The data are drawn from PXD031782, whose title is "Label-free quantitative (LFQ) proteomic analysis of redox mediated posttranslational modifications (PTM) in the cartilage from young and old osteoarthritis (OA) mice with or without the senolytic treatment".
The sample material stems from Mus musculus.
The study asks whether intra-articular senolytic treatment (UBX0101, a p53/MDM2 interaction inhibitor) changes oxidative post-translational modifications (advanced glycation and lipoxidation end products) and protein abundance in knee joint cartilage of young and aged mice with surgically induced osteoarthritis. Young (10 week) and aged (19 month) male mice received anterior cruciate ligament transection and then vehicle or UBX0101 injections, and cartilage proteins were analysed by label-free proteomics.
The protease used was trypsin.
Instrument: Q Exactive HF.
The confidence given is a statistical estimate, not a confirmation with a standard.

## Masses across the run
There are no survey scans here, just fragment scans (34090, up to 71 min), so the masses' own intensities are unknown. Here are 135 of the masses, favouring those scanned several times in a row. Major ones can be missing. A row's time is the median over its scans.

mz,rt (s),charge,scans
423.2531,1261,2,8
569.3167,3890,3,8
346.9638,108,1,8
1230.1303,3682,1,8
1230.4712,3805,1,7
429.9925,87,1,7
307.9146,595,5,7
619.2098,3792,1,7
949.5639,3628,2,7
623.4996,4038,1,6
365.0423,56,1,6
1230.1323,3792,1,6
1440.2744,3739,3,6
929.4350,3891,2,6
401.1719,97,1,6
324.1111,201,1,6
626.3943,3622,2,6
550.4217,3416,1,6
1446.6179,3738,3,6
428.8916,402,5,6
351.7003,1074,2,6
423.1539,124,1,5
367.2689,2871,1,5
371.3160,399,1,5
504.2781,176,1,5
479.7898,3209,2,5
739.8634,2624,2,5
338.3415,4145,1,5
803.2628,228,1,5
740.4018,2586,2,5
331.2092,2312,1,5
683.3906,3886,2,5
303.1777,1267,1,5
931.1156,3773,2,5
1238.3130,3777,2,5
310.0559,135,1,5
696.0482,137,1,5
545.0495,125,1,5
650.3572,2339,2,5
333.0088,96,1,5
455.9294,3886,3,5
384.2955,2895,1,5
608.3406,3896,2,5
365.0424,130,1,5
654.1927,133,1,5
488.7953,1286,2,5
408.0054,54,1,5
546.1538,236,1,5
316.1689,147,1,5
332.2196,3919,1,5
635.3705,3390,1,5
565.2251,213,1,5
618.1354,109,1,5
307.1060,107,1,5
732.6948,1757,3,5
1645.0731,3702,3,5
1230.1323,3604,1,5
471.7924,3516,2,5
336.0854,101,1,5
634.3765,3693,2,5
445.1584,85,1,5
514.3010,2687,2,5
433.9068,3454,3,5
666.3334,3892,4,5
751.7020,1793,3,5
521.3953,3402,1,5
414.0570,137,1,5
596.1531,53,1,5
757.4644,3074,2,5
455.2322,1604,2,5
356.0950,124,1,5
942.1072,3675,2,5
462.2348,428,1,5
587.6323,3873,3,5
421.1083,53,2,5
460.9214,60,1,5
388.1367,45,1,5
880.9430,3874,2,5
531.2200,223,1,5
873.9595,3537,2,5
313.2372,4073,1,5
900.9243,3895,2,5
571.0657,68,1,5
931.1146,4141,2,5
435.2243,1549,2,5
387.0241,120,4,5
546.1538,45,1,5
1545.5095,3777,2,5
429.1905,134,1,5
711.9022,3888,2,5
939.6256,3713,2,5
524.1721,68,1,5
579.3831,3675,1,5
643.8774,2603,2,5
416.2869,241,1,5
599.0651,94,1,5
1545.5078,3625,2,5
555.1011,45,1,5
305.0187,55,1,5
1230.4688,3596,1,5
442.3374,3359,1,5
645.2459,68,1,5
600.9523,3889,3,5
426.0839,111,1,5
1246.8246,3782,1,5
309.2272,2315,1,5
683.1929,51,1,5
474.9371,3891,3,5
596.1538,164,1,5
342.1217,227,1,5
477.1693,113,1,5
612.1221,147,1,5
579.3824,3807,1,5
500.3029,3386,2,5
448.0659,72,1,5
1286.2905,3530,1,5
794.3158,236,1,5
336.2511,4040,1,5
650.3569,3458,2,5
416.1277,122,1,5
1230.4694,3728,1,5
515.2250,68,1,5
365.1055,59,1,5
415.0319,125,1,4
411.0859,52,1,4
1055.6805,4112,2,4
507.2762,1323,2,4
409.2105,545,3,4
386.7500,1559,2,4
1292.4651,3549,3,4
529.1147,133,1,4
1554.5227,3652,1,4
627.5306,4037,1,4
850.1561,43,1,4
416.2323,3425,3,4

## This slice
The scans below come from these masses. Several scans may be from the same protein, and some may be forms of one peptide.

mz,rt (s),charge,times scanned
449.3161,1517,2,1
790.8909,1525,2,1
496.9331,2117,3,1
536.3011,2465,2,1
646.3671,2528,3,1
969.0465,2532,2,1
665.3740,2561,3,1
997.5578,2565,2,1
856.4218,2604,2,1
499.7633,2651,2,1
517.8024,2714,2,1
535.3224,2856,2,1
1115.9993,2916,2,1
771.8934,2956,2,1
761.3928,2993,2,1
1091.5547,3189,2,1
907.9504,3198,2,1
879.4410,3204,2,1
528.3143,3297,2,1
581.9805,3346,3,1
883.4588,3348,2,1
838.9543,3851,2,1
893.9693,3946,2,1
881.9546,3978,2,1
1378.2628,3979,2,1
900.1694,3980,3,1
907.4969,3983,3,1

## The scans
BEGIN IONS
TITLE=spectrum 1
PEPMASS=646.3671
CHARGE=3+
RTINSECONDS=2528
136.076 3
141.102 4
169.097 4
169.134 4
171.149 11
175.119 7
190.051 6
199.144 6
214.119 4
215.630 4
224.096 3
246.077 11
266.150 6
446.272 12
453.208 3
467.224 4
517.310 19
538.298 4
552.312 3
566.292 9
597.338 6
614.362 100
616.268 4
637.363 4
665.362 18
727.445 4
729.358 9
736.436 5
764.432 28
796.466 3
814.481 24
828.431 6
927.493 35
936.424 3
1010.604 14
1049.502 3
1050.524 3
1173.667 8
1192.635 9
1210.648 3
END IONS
Top hit: VVLSEHVYPVSLPAASLR
Est. probability: 99%
Identified fragments: {"136.076": "immonium Y", "141.102": "internal-PA-CO", "169.097": "internal-PA", "171.149": "a2", "175.119": "y1", "199.144": "b2", "446.272": "y4", "453.208": "internal-SEHV", "467.224": "internal-LSEH", "517.310": "y5", "597.338": "y6-NH3", "614.362": "y6", "637.363": "a6", "665.362": "b6", "727.445": "y7", "736.436": "a7", "764.432": "b7", "796.466": "y8-H2O", "814.481": "y8", "927.493": "b8", "1010.604": "y10", "1173.667": "y11", "1192.635": "b11-H2O", "1210.648": "b11"}

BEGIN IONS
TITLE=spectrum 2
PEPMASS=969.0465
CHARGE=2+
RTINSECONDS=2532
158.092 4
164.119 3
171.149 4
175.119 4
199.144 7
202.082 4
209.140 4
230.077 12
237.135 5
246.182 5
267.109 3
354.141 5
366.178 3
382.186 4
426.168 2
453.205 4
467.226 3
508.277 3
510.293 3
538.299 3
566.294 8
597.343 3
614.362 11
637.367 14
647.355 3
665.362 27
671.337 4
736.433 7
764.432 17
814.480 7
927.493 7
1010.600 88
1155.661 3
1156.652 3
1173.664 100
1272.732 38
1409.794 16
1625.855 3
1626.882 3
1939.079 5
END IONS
The same neutral mass as scan 1, in a different charge state and at about the same time. Recurring here: scan 1's b6, b7, b8, y1, y6, y8, y10 and y11.
Top hit: VVLSEHVYPVSLPAASLR
Est. probability: 99%
Identified fragments: {"158.092": "y1-NH3", "171.149": "a2", "175.119": "y1", "199.144": "b2", "209.140": "internal-HV-CO", "237.135": "internal-HV", "267.109": "internal-EH", "354.141": "internal-SEH", "366.178": "internal-EHV", "467.226": "internal-LSEH", "510.293": "b5-H2O", "614.362": "y6", "637.367": "a6", "647.355": "b6-H2O", "665.362": "b6", "736.433": "a7", "764.432": "b7", "814.480": "y8", "927.493": "b8", "1010.600": "y10", "1155.661": "y11-H2O", "1173.664": "y11", "1272.732": "y12", "1409.794": "y13", "1625.855": "y15"}

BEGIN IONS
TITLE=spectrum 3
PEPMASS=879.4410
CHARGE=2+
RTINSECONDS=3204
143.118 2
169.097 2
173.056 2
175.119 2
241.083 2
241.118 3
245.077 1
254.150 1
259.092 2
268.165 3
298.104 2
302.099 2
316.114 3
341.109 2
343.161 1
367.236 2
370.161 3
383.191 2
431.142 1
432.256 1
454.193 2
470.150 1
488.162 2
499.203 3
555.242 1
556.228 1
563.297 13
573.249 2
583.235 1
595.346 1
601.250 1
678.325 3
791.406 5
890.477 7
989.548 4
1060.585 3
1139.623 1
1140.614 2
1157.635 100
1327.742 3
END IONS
Top hit: GDEEGIPAVVIDMSGLR
Est. probability: 99%
Identified fragments: {"169.097": "internal-PA", "173.056": "b2", "175.119": "y1", "241.083": "internal-EE-H2O", "245.077": "internal-DE", "259.092": "internal-EE", "268.165": "internal-GIP", "298.104": "internal-EEG-H2O", "302.099": "b3", "316.114": "internal-EEG", "367.236": "internal-PAVV", "431.142": "b4", "432.256": "y4", "470.150": "b5-H2O", "488.162": "b5", "563.297": "y5", "573.249": "a6", "583.235": "b6-H2O", "595.346": "internal-PAVVID", "601.250": "b6", "678.325": "y6", "791.406": "y7", "890.477": "y8", "989.548": "y9", "1060.585": "y10", "1139.623": "y11-H2O", "1140.614": "y11-NH3", "1157.635": "y11", "1327.742": "y13"}

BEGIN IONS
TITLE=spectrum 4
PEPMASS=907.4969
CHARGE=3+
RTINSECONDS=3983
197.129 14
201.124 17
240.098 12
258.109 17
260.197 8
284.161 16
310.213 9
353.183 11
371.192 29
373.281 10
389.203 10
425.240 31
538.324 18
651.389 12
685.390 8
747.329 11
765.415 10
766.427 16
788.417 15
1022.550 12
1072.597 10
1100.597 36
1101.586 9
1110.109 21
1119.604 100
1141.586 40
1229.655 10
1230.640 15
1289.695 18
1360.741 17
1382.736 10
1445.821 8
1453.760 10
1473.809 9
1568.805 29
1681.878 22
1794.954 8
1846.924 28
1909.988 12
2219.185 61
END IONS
Top hit: ISTSLPVLDLIDAIQPGSINYDLLK + a sodium ion in place of a proton (+21.982 Da) (site open)
Est. probability: 90%
Identified fragments: {"197.129": "internal-PV", "201.124": "b2", "260.197": "y2", "284.161": "b3-H2O", "310.213": "internal-LPV", "371.192": "b4-H2O", "373.281": "y3", "389.203": "b4", "425.240": "internal-PVLD", "538.324": "internal-PVLDL", "765.415": "y6", "1022.550": "y9", "1101.586": "y10-H2O", "1110.109": "y20^2", "1119.604": "y10", "1229.655": "y11-H2O", "1230.640": "y11-NH3", "1289.695": "b12", "1360.741": "b13", "1445.821": "a14", "1473.809": "b14", "1568.805": "y14", "1681.878": "y15", "1794.954": "y16", "1909.988": "y17", "2219.185": "y20"}

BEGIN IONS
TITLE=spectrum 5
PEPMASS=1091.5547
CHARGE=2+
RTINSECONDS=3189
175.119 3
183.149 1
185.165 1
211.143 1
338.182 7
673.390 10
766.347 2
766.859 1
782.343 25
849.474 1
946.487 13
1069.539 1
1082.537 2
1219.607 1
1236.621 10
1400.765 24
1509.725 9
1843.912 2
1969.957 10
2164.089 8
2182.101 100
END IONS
Top hit: LVPLLDTGDIIIDGGNSEYR + a sodium ion in place of a proton (+21.982 Da) (site open)
Est. probability: 40%
Competing matches: none of these (prob. 60%)
Identified fragments: {"175.119": "y1", "183.149": "internal-PL-CO", "185.165": "a2", "211.143": "internal-PL", "338.182": "y2", "673.390": "b6", "782.343": "y7", "946.487": "b9", "1219.607": "y11-NH3", "1236.621": "y11", "1400.765": "b13", "1509.725": "y14", "1969.957": "y18", "2182.101": "parent"}

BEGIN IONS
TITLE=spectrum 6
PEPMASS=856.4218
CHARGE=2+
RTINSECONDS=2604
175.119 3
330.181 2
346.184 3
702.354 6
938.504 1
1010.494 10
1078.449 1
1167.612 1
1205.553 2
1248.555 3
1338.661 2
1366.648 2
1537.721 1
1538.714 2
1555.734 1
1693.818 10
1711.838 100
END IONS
Top hit: FSLVGIAGQDLNEGNR and a sodium ion in place of a proton (+21.982 Da), position not fixed by the fragments
Est. probability: 40%
Competing matches: none of these (prob. 60%)
Identified fragments: {"175.119": "y1", "330.181": "b3-H2O", "346.184": "y3", "702.354": "y6", "1010.494": "b10", "1078.449": "y10-NH3", "1248.555": "y12-NH3", "1537.721": "b15", "1538.714": "b15 13C", "1711.838": "parent"}

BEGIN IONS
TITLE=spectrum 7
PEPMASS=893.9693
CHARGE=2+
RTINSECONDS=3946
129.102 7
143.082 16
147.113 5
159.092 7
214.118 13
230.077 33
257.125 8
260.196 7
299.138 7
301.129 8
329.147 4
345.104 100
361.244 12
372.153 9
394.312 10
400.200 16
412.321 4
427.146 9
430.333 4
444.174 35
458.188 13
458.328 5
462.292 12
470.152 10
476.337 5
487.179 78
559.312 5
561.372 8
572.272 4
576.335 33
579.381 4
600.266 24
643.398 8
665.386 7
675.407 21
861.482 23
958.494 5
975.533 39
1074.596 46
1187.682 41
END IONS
Top hit: [Carbamyl]-VNDDIIVNWVNTTLK
Est. probability: 85%
Competing matches: none of these (prob. 15%)
Identified fragments: {"129.102": "y1-H2O", "143.082": "b1", "147.113": "y1", "159.092": "immonium W", "214.118": "internal-VN", "230.077": "internal-ND", "257.125": "b2", "260.196": "y2", "301.129": "internal-NW", "345.104": "internal-NDD", "361.244": "y3", "372.153": "b3", "400.200": "internal-VNW", "458.188": "internal-NDDI", "462.292": "y4", "470.152": "b4-NH3", "487.179": "b4", "559.312": "y5-NH3", "572.272": "a5", "576.335": "y5", "600.266": "b5", "675.407": "y6", "861.482": "y7", "958.494": "y8-NH3", "975.533": "y8", "1074.596": "y9", "1187.682": "y10"}

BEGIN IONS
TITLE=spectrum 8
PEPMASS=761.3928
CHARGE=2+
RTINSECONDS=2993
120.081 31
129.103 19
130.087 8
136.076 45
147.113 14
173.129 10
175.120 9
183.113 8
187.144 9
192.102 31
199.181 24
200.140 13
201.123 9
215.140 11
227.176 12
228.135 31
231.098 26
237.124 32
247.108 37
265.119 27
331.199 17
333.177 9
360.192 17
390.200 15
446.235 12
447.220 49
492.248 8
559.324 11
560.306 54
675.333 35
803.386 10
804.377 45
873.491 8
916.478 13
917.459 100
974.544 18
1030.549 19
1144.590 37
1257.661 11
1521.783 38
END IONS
Top hit: YTLNILEDIGGGQ[Deamidated]K
Est. probability: 98%
Identified fragments: {"129.103": "y1-H2O", "130.087": "y1-NH3", "136.076": "immonium Y", "147.113": "y1", "187.144": "internal-TL-CO", "199.181": "internal-IL-CO", "200.140": "internal-LN-CO", "215.140": "internal-TL", "227.176": "internal-IL", "228.135": "internal-LN", "237.124": "a2", "247.108": "b2-H2O", "265.119": "b2", "333.177": "y3", "360.192": "b3-H2O", "390.200": "y4", "447.220": "y5", "492.248": "b4", "560.306": "y6", "675.333": "y7", "804.377": "y8", "917.459": "y9", "1030.549": "y10", "1144.590": "y11", "1257.661": "y12", "1521.783": "parent"}

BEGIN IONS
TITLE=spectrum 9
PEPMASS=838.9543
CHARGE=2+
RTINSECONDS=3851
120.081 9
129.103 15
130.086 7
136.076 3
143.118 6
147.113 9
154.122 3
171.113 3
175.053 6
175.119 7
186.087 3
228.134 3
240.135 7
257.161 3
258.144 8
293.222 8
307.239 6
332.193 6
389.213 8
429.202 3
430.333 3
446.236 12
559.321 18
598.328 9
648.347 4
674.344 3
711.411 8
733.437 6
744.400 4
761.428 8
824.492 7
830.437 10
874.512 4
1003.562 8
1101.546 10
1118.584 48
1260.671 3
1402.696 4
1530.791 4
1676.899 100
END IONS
Top hit: RYTLNILEDIGGGQK
Est. probability: 99%
Identified fragments: {"129.103": "y1-H2O", "130.086": "y1-NH3", "136.076": "immonium Y", "143.118": "internal-IG-CO", "147.113": "y1", "171.113": "internal-IG", "186.087": "internal-GQ", "228.134": "internal-LN", "257.161": "y2-H2O", "258.144": "y2-NH3", "332.193": "y3", "389.213": "y4", "446.236": "y5", "559.321": "y6", "648.347": "b5", "674.344": "y7", "733.437": "a6", "744.400": "b6-NH3", "761.428": "b6", "830.437": "parent-NH3^2", "874.512": "b7", "1003.562": "b8", "1101.546": "b9-NH3", "1118.584": "b9", "1530.791": "b14", "1676.899": "parent"}

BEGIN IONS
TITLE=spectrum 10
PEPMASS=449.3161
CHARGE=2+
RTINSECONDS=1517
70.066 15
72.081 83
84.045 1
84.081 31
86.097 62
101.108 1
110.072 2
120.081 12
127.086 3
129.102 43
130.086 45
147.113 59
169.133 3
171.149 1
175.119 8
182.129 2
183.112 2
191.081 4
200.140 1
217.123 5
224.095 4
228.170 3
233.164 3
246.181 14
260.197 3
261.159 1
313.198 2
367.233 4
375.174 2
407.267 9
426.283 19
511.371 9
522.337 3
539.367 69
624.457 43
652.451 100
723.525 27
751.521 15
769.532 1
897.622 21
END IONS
Top hit: [Carbamidomethyl]-RVILLVK
Est. probability: 55%
Competing matches: none of these (prob. 45%)
Identified fragments: {"72.081": "immonium V", "84.081": "immonium K-NH3", "86.097": "immonium L/I", "101.108": "immonium K", "129.102": "y1-H2O", "130.086": "y1-NH3", "147.113": "y1", "228.170": "y2-H2O", "246.181": "y2", "313.198": "b2", "426.283": "b3", "511.371": "a4", "522.337": "b4-NH3", "539.367": "b4", "624.457": "a5", "652.451": "b5", "723.525": "a6", "751.521": "b6", "897.622": "parent"}

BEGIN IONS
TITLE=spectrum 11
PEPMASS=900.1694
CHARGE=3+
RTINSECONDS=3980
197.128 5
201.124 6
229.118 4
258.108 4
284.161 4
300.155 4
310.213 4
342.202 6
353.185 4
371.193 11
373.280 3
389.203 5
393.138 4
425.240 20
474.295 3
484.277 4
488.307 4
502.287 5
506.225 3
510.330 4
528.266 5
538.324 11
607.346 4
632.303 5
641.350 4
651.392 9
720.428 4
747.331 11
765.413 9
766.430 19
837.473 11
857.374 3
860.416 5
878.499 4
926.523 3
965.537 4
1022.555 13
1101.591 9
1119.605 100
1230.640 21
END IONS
Relative to scan 4, this peptide measures about 21.98 Da lighter. Shared peaks include scan 4's b2, b4, y3, y6, y9 and y10.
Top hit: ISTSLPVLDLIDAIQPGSINYDLLK
Est. probability: 90%
Identified fragments: {"197.128": "internal-PV", "201.124": "b2", "229.118": "internal-LD", "284.161": "b3-H2O", "300.155": "internal-IDA", "310.213": "internal-LPV", "342.202": "internal-LDL", "371.193": "b4-H2O", "373.280": "y3", "389.203": "b4", "393.138": "internal-NYD", "425.240": "internal-PVLD", "474.295": "a5", "484.277": "b5-H2O", "488.307": "y4", "502.287": "b5", "506.225": "internal-INYD", "538.324": "internal-PVLDL", "632.303": "internal-PGSINY", "765.413": "y6", "878.499": "y7", "926.523": "b9", "965.537": "y8", "1022.555": "y9", "1101.591": "y10-H2O", "1119.605": "y10", "1230.640": "y11-NH3"}

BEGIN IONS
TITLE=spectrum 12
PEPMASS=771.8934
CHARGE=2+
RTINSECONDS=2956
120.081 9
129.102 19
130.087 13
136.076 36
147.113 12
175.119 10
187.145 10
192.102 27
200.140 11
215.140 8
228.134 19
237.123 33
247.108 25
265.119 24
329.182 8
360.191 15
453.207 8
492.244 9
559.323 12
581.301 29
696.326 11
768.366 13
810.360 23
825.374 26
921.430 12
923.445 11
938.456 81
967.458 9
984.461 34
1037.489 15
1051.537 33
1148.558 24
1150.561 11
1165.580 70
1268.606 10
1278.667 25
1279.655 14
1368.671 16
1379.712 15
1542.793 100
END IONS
Compared with scan 8, this peptide measures about 21.00 Da heavier. Shared peaks include that scan's b2, b4 and y1. Moved by the same mass: scan 8's y7 to 696.326, y8 to 825.374, y9 to 938.456, y10 to 1051.537, y11 to 1165.580.
Top hit: YTLNILEDIGGGQK, carrying a sodium ion in place of a proton (+21.982 Da) at an undetermined site
Est. probability: 90%
Identified fragments: {"129.102": "y1-H2O", "130.087": "y1-NH3", "136.076": "immonium Y", "147.113": "y1", "187.145": "internal-TL-CO", "200.140": "internal-LN-CO", "215.140": "internal-TL", "228.134": "internal-LN", "237.123": "a2", "247.108": "b2-H2O", "265.119": "b2", "329.182": "internal-TLN", "360.191": "b3-H2O", "492.244": "b4", "559.323": "y6", "696.326": "y7", "825.374": "y8", "921.430": "y9-NH3", "938.456": "y9", "984.461": "b8", "1051.537": "y10", "1148.558": "y11-NH3", "1165.580": "y11", "1268.606": "b12", "1278.667": "y12", "1379.712": "y13"}

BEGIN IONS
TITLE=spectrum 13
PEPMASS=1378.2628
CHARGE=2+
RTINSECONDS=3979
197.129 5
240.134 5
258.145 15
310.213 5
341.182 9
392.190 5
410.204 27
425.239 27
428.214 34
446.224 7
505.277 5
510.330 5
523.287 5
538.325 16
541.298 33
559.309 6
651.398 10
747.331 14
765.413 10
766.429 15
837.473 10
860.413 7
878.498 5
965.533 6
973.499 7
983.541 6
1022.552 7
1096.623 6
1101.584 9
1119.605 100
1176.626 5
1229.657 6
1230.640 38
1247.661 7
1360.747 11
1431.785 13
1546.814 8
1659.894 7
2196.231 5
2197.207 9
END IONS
Against scan 11, the neutral mass is about 57.02 Da heavier. Recurring here: that scan's y6, y7, y8, y9 and y10. Shifted by that mass: that scan's b2 to 258.145, b4 to 446.224, b5 to 559.309, b9 to 983.541.
Top hit: [Carbamidomethyl]-ISTSLPVLDLIDAIQPGSINYDLLK
Est. probability: 75%
Competing matches: none of these (prob. 25%)
Identified fragments: {"197.129": "internal-PV", "240.134": "b2-H2O", "258.145": "b2", "310.213": "internal-LPV", "341.182": "b3-H2O", "425.239": "internal-PVLD", "428.214": "b4-H2O", "446.224": "b4", "538.325": "internal-PVLDL", "541.298": "b5-H2O", "559.309": "b5", "765.413": "y6", "878.498": "y7", "965.533": "y8", "983.541": "b9", "1022.552": "y9", "1096.623": "b10", "1101.584": "y10-H2O", "1119.605": "y10", "1229.657": "y11-H2O", "1230.640": "y11-NH3", "1247.661": "y11", "1360.747": "y12", "1431.785": "y13", "1546.814": "y14", "1659.894": "y15", "2197.207": "y20"}

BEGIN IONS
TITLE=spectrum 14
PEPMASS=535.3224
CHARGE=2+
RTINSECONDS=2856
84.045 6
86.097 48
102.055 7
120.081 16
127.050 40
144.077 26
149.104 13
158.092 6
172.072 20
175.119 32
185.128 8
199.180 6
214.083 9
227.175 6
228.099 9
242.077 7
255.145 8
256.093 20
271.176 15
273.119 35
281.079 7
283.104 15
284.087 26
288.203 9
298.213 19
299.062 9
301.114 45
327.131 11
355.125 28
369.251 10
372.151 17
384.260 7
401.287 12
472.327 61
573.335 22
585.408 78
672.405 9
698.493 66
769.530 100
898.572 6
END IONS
Top hit: [Carbamidomethyl]-NEALIALLR
Est. probability: 80%
Competing matches: none of these (prob. 20%)
Identified fragments: {"84.045": "immonium E-H2O", "86.097": "immonium L/I", "102.055": "immonium E", "144.077": "a1", "158.092": "y1-NH3", "172.072": "b1", "175.119": "y1", "185.128": "internal-AL", "199.180": "internal-LI-CO", "227.175": "internal-LI", "271.176": "y2-NH3", "273.119": "a2", "283.104": "b2-H2O", "284.087": "b2-NH3", "288.203": "y2", "298.213": "internal-ALI", "301.114": "b2", "355.125": "b3-NH3", "369.251": "internal-ALIA", "372.151": "b3", "384.260": "y3-NH3", "401.287": "y3", "472.327": "y4", "585.408": "y5", "698.493": "y6", "769.530": "y7", "898.572": "y8"}

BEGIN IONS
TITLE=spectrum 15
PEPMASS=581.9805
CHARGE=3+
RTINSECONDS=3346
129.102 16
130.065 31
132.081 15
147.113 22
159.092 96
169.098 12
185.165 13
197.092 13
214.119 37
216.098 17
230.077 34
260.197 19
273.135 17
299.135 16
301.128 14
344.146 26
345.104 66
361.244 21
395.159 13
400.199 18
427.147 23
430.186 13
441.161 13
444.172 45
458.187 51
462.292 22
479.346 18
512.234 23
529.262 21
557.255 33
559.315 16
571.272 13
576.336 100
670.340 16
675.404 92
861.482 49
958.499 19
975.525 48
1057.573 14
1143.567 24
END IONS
Compared with scan 7, the neutral mass is about 43.00 Da lighter. Shared peaks include that scan's y1, y2, y3, y4, y5, y6, y7 and y8. Shifted by that mass: scan 7's b2 to 214.119, b4 to 444.172, b5 to 557.255.
Top hit: VNDDIIVNWVNTTLK
Est. probability: 99%
Identified fragments: {"129.102": "y1-H2O", "147.113": "y1", "159.092": "immonium W", "197.092": "b2-NH3", "214.119": "b2", "216.098": "internal-NT", "230.077": "internal-ND", "260.197": "y2", "273.135": "internal-NW-CO", "301.128": "internal-NW", "344.146": "internal-DDI", "345.104": "internal-NDD", "361.244": "y3", "400.199": "internal-VNW", "427.147": "b4-NH3", "444.172": "b4", "458.187": "internal-NDDI", "462.292": "y4", "529.262": "a5", "557.255": "b5", "576.336": "y5", "670.340": "b6", "675.404": "y6", "861.482": "y7", "958.499": "y8-NH3", "975.525": "y8", "1057.573": "y9-NH3"}

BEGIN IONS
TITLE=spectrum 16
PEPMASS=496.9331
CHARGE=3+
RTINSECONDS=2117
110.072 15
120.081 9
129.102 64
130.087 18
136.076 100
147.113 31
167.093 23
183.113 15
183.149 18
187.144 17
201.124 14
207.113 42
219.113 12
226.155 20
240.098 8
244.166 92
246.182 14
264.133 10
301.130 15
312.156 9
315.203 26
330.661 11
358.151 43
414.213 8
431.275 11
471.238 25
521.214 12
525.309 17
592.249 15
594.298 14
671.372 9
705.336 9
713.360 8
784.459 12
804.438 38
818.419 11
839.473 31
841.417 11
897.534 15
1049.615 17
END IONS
Top hit: [Carbamidomethyl]-AYYHLLEQVAPK
Est. probability: 55%
Competing matches: AYYH[Carbamidomethyl]LLEQVAPK (prob. 15%); none of these (prob. 30%)
Positional isomers that this scan does not fully resolve.
Identified fragments, taking the likeliest candidate: {"110.072": "immonium H", "129.102": "y1-H2O", "130.087": "y1-NH3", "136.076": "immonium Y", "147.113": "y1", "226.155": "y2-H2O", "244.166": "y2", "264.133": "a2", "301.130": "internal-YH", "315.203": "y3", "414.213": "internal-YHL", "525.309": "y5-NH3", "592.249": "b4", "671.372": "y6", "705.336": "b5", "784.459": "y7", "818.419": "b6", "897.534": "y8"}

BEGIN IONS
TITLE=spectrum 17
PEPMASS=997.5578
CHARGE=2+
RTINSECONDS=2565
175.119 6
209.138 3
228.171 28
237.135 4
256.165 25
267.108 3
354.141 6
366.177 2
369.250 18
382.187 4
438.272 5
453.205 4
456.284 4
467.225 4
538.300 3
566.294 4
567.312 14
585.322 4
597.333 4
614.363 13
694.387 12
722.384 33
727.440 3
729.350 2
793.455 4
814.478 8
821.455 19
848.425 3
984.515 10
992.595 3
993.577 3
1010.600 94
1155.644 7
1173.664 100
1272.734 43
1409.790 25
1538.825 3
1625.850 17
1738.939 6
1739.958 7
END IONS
Against scan 1, this peptide measures about 57.02 Da heavier. Shared peaks include that scan's y1, y6, y7, y8, y10 and y11. Moved by the same mass: that scan's b2 to 256.165, b6 to 722.384, b7 to 821.455, b8 to 984.515.
Top hit: [Carbamidomethyl]-VVLSEHVYPVSLPAASLR
Est. probability: 70%
Competing matches: none of these (prob. 30%)
Identified fragments: {"175.119": "y1", "209.138": "internal-HV-CO", "228.171": "a2", "237.135": "internal-HV", "256.165": "b2", "267.108": "internal-EH", "354.141": "internal-SEH", "366.177": "internal-EHV", "369.250": "b3", "438.272": "b4-H2O", "456.284": "b4", "467.225": "internal-LSEH", "567.312": "b5-H2O", "585.322": "b5", "597.333": "y6-NH3", "614.363": "y6", "694.387": "a6", "722.384": "b6", "727.440": "y7", "793.455": "a7", "814.478": "y8", "821.455": "b7", "984.515": "b8", "992.595": "y10-H2O", "993.577": "y10-NH3", "1010.600": "y10", "1155.644": "y11-H2O", "1173.664": "y11", "1272.734": "y12", "1409.790": "y13", "1538.825": "y14", "1738.939": "y16"}

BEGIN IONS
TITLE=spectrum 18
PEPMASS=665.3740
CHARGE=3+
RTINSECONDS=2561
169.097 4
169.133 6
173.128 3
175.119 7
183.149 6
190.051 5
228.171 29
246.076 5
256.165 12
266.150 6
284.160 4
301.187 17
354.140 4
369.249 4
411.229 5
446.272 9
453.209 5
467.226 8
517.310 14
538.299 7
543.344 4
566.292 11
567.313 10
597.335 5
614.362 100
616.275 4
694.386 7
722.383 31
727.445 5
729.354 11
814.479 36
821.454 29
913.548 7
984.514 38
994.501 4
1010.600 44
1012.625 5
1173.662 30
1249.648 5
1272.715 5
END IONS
Compared with scan 1, this peptide measures about 57.02 Da heavier. Shared peaks include scan 1's y1, y4, y5, y6, y7, y8, y10 and y11. Moved by the same mass: that scan's b2 to 256.165, b6 to 722.383, b7 to 821.454, b8 to 984.514.
Top hit: [Carbamidomethyl]-VVLSEHVYPVSLPAASLR
Est. probability: 70%
Competing matches: none of these (prob. 30%)
Identified fragments: {"169.097": "internal-PA", "175.119": "y1", "228.171": "a2", "256.165": "b2", "266.150": "internal-PVS-H2O", "284.160": "internal-PVS", "354.140": "internal-SEH", "369.249": "b3", "411.229": "b7^2", "446.272": "y4", "453.209": "internal-SEHV", "467.226": "internal-LSEH", "517.310": "y5", "567.313": "b5-H2O", "597.335": "y6-NH3", "614.362": "y6", "694.386": "a6", "722.383": "b6", "727.445": "y7", "814.479": "y8", "821.454": "b7", "913.548": "y9", "984.514": "b8", "1010.600": "y10", "1173.662": "y11", "1249.648": "b11-H2O"}

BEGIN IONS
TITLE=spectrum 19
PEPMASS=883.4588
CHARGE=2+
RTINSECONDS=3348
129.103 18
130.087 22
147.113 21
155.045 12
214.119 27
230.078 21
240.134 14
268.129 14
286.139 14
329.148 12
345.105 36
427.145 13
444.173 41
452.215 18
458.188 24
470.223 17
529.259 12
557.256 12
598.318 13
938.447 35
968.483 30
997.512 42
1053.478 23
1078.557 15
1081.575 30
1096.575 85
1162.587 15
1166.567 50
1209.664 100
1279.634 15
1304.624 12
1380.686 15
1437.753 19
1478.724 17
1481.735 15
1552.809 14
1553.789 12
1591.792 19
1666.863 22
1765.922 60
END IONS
Top hit: no reliable match

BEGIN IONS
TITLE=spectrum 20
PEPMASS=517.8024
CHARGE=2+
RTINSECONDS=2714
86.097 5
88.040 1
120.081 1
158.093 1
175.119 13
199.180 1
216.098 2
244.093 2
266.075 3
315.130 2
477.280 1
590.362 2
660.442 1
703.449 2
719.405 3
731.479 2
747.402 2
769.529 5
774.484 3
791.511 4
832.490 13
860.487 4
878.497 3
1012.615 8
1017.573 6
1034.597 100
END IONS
Top hit: NEALIALLR, carrying a sodium ion in place of a proton (+21.982 Da) at an undetermined site
Est. probability: 40%
Competing matches: none of these (prob. 60%)
Identified fragments: {"86.097": "immonium L/I", "158.093": "y1-NH3", "175.119": "y1", "266.075": "b2", "719.405": "a7", "747.402": "b7", "769.529": "y7", "832.490": "a8", "860.487": "b8", "1034.597": "parent"}

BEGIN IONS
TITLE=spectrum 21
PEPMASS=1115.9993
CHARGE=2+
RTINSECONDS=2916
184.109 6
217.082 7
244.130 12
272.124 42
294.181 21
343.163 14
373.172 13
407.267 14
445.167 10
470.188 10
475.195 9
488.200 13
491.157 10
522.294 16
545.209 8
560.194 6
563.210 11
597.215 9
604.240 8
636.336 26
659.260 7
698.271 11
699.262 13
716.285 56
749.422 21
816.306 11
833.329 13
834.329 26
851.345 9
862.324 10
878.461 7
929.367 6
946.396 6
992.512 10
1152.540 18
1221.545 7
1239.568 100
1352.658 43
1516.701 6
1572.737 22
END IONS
Top hit: [Carbamidomethyl]-VDTDGNGYISC[Carbamidomethyl]NELNDLFK
Est. probability: 70%
Competing matches: none of these (prob. 30%)
Identified fragments: {"217.082": "internal-DT", "244.130": "a2", "272.124": "b2", "294.181": "y2", "343.163": "internal-LND", "373.172": "b3", "407.267": "y3", "470.188": "b4-H2O", "475.195": "internal-ISC[Carbamidomethyl]N", "488.200": "b4", "491.157": "internal-SC[Carbamidomethyl]NE", "522.294": "y4", "636.336": "y5", "659.260": "b6", "698.271": "b7-H2O", "699.262": "b7-NH3", "716.285": "b7", "749.422": "y6", "862.324": "b8-NH3", "878.461": "y7", "992.512": "y8", "1152.540": "y9", "1221.545": "y10-H2O", "1239.568": "y10", "1352.658": "y11", "1572.737": "y13"}

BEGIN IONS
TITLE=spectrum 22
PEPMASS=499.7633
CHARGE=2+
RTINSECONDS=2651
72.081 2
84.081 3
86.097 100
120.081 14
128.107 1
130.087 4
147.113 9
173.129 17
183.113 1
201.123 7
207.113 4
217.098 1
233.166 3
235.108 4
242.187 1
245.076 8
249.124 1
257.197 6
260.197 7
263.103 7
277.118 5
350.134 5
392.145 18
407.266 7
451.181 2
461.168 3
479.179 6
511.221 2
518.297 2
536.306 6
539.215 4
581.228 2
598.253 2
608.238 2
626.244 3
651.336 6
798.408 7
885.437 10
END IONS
Top hit: ISFDEFIK
Est. probability: 99%
Identified fragments: {"84.081": "immonium K-NH3", "86.097": "immonium L/I", "120.081": "immonium F", "130.087": "y1-NH3", "147.113": "y1", "173.129": "a2", "183.113": "b2-H2O", "201.123": "b2", "207.113": "internal-SF-CO", "217.098": "internal-SF-H2O", "235.108": "internal-SF", "242.187": "y2-H2O", "245.076": "internal-DE", "249.124": "internal-EF-CO", "260.197": "y2", "263.103": "internal-FD", "277.118": "internal-EF", "350.134": "internal-SFD", "392.145": "internal-FDE", "407.266": "y3", "479.179": "internal-SFDE", "518.297": "y4-H2O", "536.306": "y4", "539.215": "internal-FDEF", "651.336": "y5", "798.408": "y6", "885.437": "y7"}

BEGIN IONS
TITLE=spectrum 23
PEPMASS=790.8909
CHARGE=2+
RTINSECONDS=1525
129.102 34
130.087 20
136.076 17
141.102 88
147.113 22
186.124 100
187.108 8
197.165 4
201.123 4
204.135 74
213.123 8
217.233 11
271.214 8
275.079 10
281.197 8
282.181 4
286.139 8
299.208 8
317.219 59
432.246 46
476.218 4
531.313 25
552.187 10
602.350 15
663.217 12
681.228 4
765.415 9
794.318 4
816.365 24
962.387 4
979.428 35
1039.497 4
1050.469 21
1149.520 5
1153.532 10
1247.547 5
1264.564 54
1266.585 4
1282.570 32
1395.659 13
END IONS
Top hit: [Carbamidomethyl]-KLENC[Carbamidomethyl]NYAVDLGK
Est. probability: 85%
Competing matches: K[Carbamidomethyl]LENC[Carbamidomethyl]NYAVDLGK (prob. 5%)
Positional isomers that this scan does not fully resolve.
Identified fragments, taking the likeliest candidate: {"129.102": "y1-H2O", "130.087": "y1-NH3", "136.076": "immonium Y", "147.113": "y1", "186.124": "b1", "187.108": "y2-NH3", "204.135": "y2", "271.214": "a2", "275.079": "internal-NC[Carbamidomethyl]", "281.197": "b2-H2O", "282.181": "b2-NH3", "286.139": "internal-AVD", "299.208": "b2", "317.219": "y3", "432.246": "y4", "531.313": "y5", "552.187": "internal-NC[Carbamidomethyl]NY", "602.350": "y6", "765.415": "y7", "816.365": "b6", "979.428": "b7", "1039.497": "y9", "1050.469": "b8", "1153.532": "y10", "1247.547": "b10-NH3", "1264.564": "b10", "1282.570": "y11", "1395.659": "y12"}

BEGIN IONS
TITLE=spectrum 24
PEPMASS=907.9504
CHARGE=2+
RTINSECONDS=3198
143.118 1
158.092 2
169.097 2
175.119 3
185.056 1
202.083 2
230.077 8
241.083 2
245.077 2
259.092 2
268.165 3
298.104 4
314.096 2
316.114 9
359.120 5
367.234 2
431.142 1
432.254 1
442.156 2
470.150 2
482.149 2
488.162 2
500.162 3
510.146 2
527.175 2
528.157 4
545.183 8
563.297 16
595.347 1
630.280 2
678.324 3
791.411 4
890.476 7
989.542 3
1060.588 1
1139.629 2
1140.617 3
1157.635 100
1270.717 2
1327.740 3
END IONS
Relative to scan 3, this peptide measures about 57.02 Da heavier. Recurring here: that scan's y5, y6, y7, y8, y9, y10, y11 and y13. Shifted by that mass: that scan's b2 to 230.077, b3 to 359.120, b4 to 488.162, b5 to 545.183.
Top hit: [Carbamidomethyl]-GDEEGIPAVVIDMSGLR
Est. probability: 65%
Competing matches: none of these (prob. 35%)
Identified fragments: {"158.092": "y1-NH3", "169.097": "internal-PA", "175.119": "y1", "202.083": "a2", "230.077": "b2", "241.083": "internal-EE-H2O", "245.077": "internal-DE", "259.092": "internal-EE", "268.165": "internal-GIP", "298.104": "internal-EEG-H2O", "316.114": "internal-EEG", "359.120": "b3", "367.234": "internal-PAVV", "431.142": "internal-DEEG", "432.254": "y4", "470.150": "b4-H2O", "488.162": "b4", "527.175": "b5-H2O", "545.183": "b5", "563.297": "y5", "595.347": "internal-PAVVID", "678.324": "y6", "791.411": "y7", "890.476": "y8", "989.542": "y9", "1060.588": "y10", "1139.629": "y11-H2O", "1140.617": "y11-NH3", "1157.635": "y11", "1270.717": "y12", "1327.740": "y13"}

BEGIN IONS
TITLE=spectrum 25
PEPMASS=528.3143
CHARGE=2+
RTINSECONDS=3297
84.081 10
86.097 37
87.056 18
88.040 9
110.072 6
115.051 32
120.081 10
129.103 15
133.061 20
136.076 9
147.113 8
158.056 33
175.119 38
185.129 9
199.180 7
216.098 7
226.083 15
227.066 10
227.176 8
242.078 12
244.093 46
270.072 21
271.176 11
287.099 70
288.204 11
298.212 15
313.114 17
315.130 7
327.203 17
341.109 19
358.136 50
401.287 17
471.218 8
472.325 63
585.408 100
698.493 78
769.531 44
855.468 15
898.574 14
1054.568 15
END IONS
Top hit: [Carbamyl]-NEALIALLR
Est. probability: 85%
Competing matches: none of these (prob. 15%)
Identified fragments: {"86.097": "immonium L/I", "87.056": "immonium N", "158.056": "b1", "175.119": "y1", "185.129": "internal-AL", "199.180": "internal-LI-CO", "227.176": "internal-LI", "270.072": "b2-NH3", "271.176": "y2-NH3", "287.099": "b2", "288.204": "y2", "298.212": "internal-ALI", "341.109": "b3-NH3", "358.136": "b3", "401.287": "y3", "471.218": "b4", "472.325": "y4", "585.408": "y5", "698.493": "y6", "769.531": "y7", "898.574": "y8"}

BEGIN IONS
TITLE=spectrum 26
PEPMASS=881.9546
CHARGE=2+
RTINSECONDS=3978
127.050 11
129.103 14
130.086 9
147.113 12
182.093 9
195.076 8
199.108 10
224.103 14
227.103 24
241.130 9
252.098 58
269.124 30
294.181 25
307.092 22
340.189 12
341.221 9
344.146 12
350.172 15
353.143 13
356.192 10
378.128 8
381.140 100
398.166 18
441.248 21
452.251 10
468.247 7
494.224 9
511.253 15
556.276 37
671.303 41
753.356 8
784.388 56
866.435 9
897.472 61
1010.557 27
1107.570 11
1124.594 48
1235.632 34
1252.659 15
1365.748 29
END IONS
Top hit: [Carbamidomethyl]-NPELQNLLLDDFFK
Est. probability: 35%
Competing matches: none of these (prob. 65%)
Identified fragments: {"129.103": "y1-H2O", "130.086": "y1-NH3", "147.113": "y1", "199.108": "internal-PE-CO", "227.103": "internal-PE", "241.130": "a2", "252.098": "b2-NH3", "269.124": "b2", "294.181": "y2", "340.189": "internal-PEL", "341.221": "internal-NLL", "344.146": "internal-LDD", "356.192": "internal-LQN", "378.128": "internal-DDF", "381.140": "b3-NH3", "398.166": "b3", "441.248": "y3", "468.247": "internal-PELQ", "494.224": "b4-NH3", "511.253": "b4", "556.276": "y4", "671.303": "y5", "753.356": "b6", "784.388": "y6", "866.435": "b7", "897.472": "y7", "1010.557": "y8", "1107.570": "y9-NH3", "1124.594": "y9", "1235.632": "y10-NH3", "1252.659": "y10", "1365.748": "y11"}

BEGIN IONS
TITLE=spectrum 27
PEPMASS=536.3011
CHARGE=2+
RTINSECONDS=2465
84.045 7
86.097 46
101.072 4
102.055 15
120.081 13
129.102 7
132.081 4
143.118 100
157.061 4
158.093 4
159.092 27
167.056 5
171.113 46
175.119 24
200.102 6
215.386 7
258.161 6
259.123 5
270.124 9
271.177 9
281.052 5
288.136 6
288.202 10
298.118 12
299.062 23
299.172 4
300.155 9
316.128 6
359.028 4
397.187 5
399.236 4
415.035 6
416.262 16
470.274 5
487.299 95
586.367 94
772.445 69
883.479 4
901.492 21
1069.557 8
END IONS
Top hit: GLEWVAQIR
Est. probability: 99%
Identified fragments: {"84.045": "immonium E-H2O", "86.097": "immonium L/I", "101.072": "immonium Q", "102.055": "immonium E", "143.118": "a2", "158.093": "y1-NH3", "159.092": "immonium W", "171.113": "b2", "175.119": "y1", "200.102": "internal-AQ", "271.177": "y2-NH3", "288.136": "internal-EW-CO", "288.202": "y2", "298.118": "internal-EW-H2O", "299.172": "internal-VAQ", "300.155": "b3", "316.128": "internal-EW", "399.236": "y3-NH3", "416.262": "y3", "470.274": "y4-NH3", "487.299": "y4", "586.367": "y5", "772.445": "y6", "883.479": "y7-H2O", "901.492": "y7"}

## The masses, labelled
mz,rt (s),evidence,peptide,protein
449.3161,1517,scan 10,[Carbamidomethyl]-RVILLVK (uncertain),"Pgd, if the peptide is right"
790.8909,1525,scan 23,[Carbamidomethyl]-KLENC[Carbamidomethyl]NYAVDLGK (site uncertain),Lcp1
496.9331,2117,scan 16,[Carbamidomethyl]-AYYHLLEQVAPK (uncertain),"Lcp1, if the peptide is right"
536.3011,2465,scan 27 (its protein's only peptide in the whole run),GLEWVAQIR,Igh (rests on one peptide)
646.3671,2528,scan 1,VVLSEHVYPVSLPAASLR,Prss34
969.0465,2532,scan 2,VVLSEHVYPVSLPAASLR,Prss34
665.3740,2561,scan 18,[Carbamidomethyl]-VVLSEHVYPVSLPAASLR (uncertain),"Prss34, if the peptide is right"
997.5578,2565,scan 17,[Carbamidomethyl]-VVLSEHVYPVSLPAASLR (uncertain),"Prss34, if the peptide is right"
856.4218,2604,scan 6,FSLVGIAGQDLNEGNR with a sodium ion in place of a proton (+21.982 Da); the site is not settled (only a guess),"Lcp1, if the peptide is right"
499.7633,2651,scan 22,ISFDEFIK,Lcp1
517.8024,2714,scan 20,NEALIALLR with a sodium ion in place of a proton (+21.982 Da) (unlocalised) (only a guess),"Lcp1, if the peptide is right"
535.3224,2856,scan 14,[Carbamidomethyl]-NEALIALLR (uncertain),"Lcp1, if the peptide is right"
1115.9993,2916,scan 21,[Carbamidomethyl]-VDTDGNGYISC[Carbamidomethyl]NELNDLFK (uncertain),"Lcp1, if the peptide is right"
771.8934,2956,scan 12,YTLNILEDIGGGQK with a sodium ion in place of a proton (+21.982 Da) (unlocalised),Lcp1
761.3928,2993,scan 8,YTLNILEDIGGGQ[Deamidated]K,Lcp1
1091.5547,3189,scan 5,LVPLLDTGDIIIDGGNSEYR + a sodium ion in place of a proton (+21.982 Da) (site open) (only a guess),"Pgd, if the peptide is right"
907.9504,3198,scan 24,[Carbamidomethyl]-GDEEGIPAVVIDMSGLR (uncertain),"Lcp1, if the peptide is right"
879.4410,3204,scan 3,GDEEGIPAVVIDMSGLR,Lcp1
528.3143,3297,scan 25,[Carbamyl]-NEALIALLR,Lcp1
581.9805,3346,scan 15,VNDDIIVNWVNTTLK,Lcp1
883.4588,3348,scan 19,unknown,-
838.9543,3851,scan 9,RYTLNILEDIGGGQK,Lcp1
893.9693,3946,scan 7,[Carbamyl]-VNDDIIVNWVNTTLK,Lcp1
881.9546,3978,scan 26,[Carbamidomethyl]-NPELQNLLLDDFFK (only a guess),"Pgd, if the peptide is right"
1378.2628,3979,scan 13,[Carbamidomethyl]-ISTSLPVLDLIDAIQPGSINYDLLK (uncertain),"Lcp1, if the peptide is right"
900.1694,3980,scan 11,ISTSLPVLDLIDAIQPGSINYDLLK,Lcp1
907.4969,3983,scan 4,ISTSLPVLDLIDAIQPGSINYDLLK with a sodium ion in place of a proton (+21.982 Da) (unlocalised),Lcp1

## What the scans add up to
- Scans 3, 4, 7, 8, 9, 11, 12, 15, 22, 23 and 25: 8 peptides of Plastin-2 (Lcp1, Q61233). These scans cover residues 69-76, 245-253, 310-326, 456-468, 501-530 and 546-570 of its 627 residues. Scans 6, 13, 14, 16, 20, 21 and 24 may belong here too.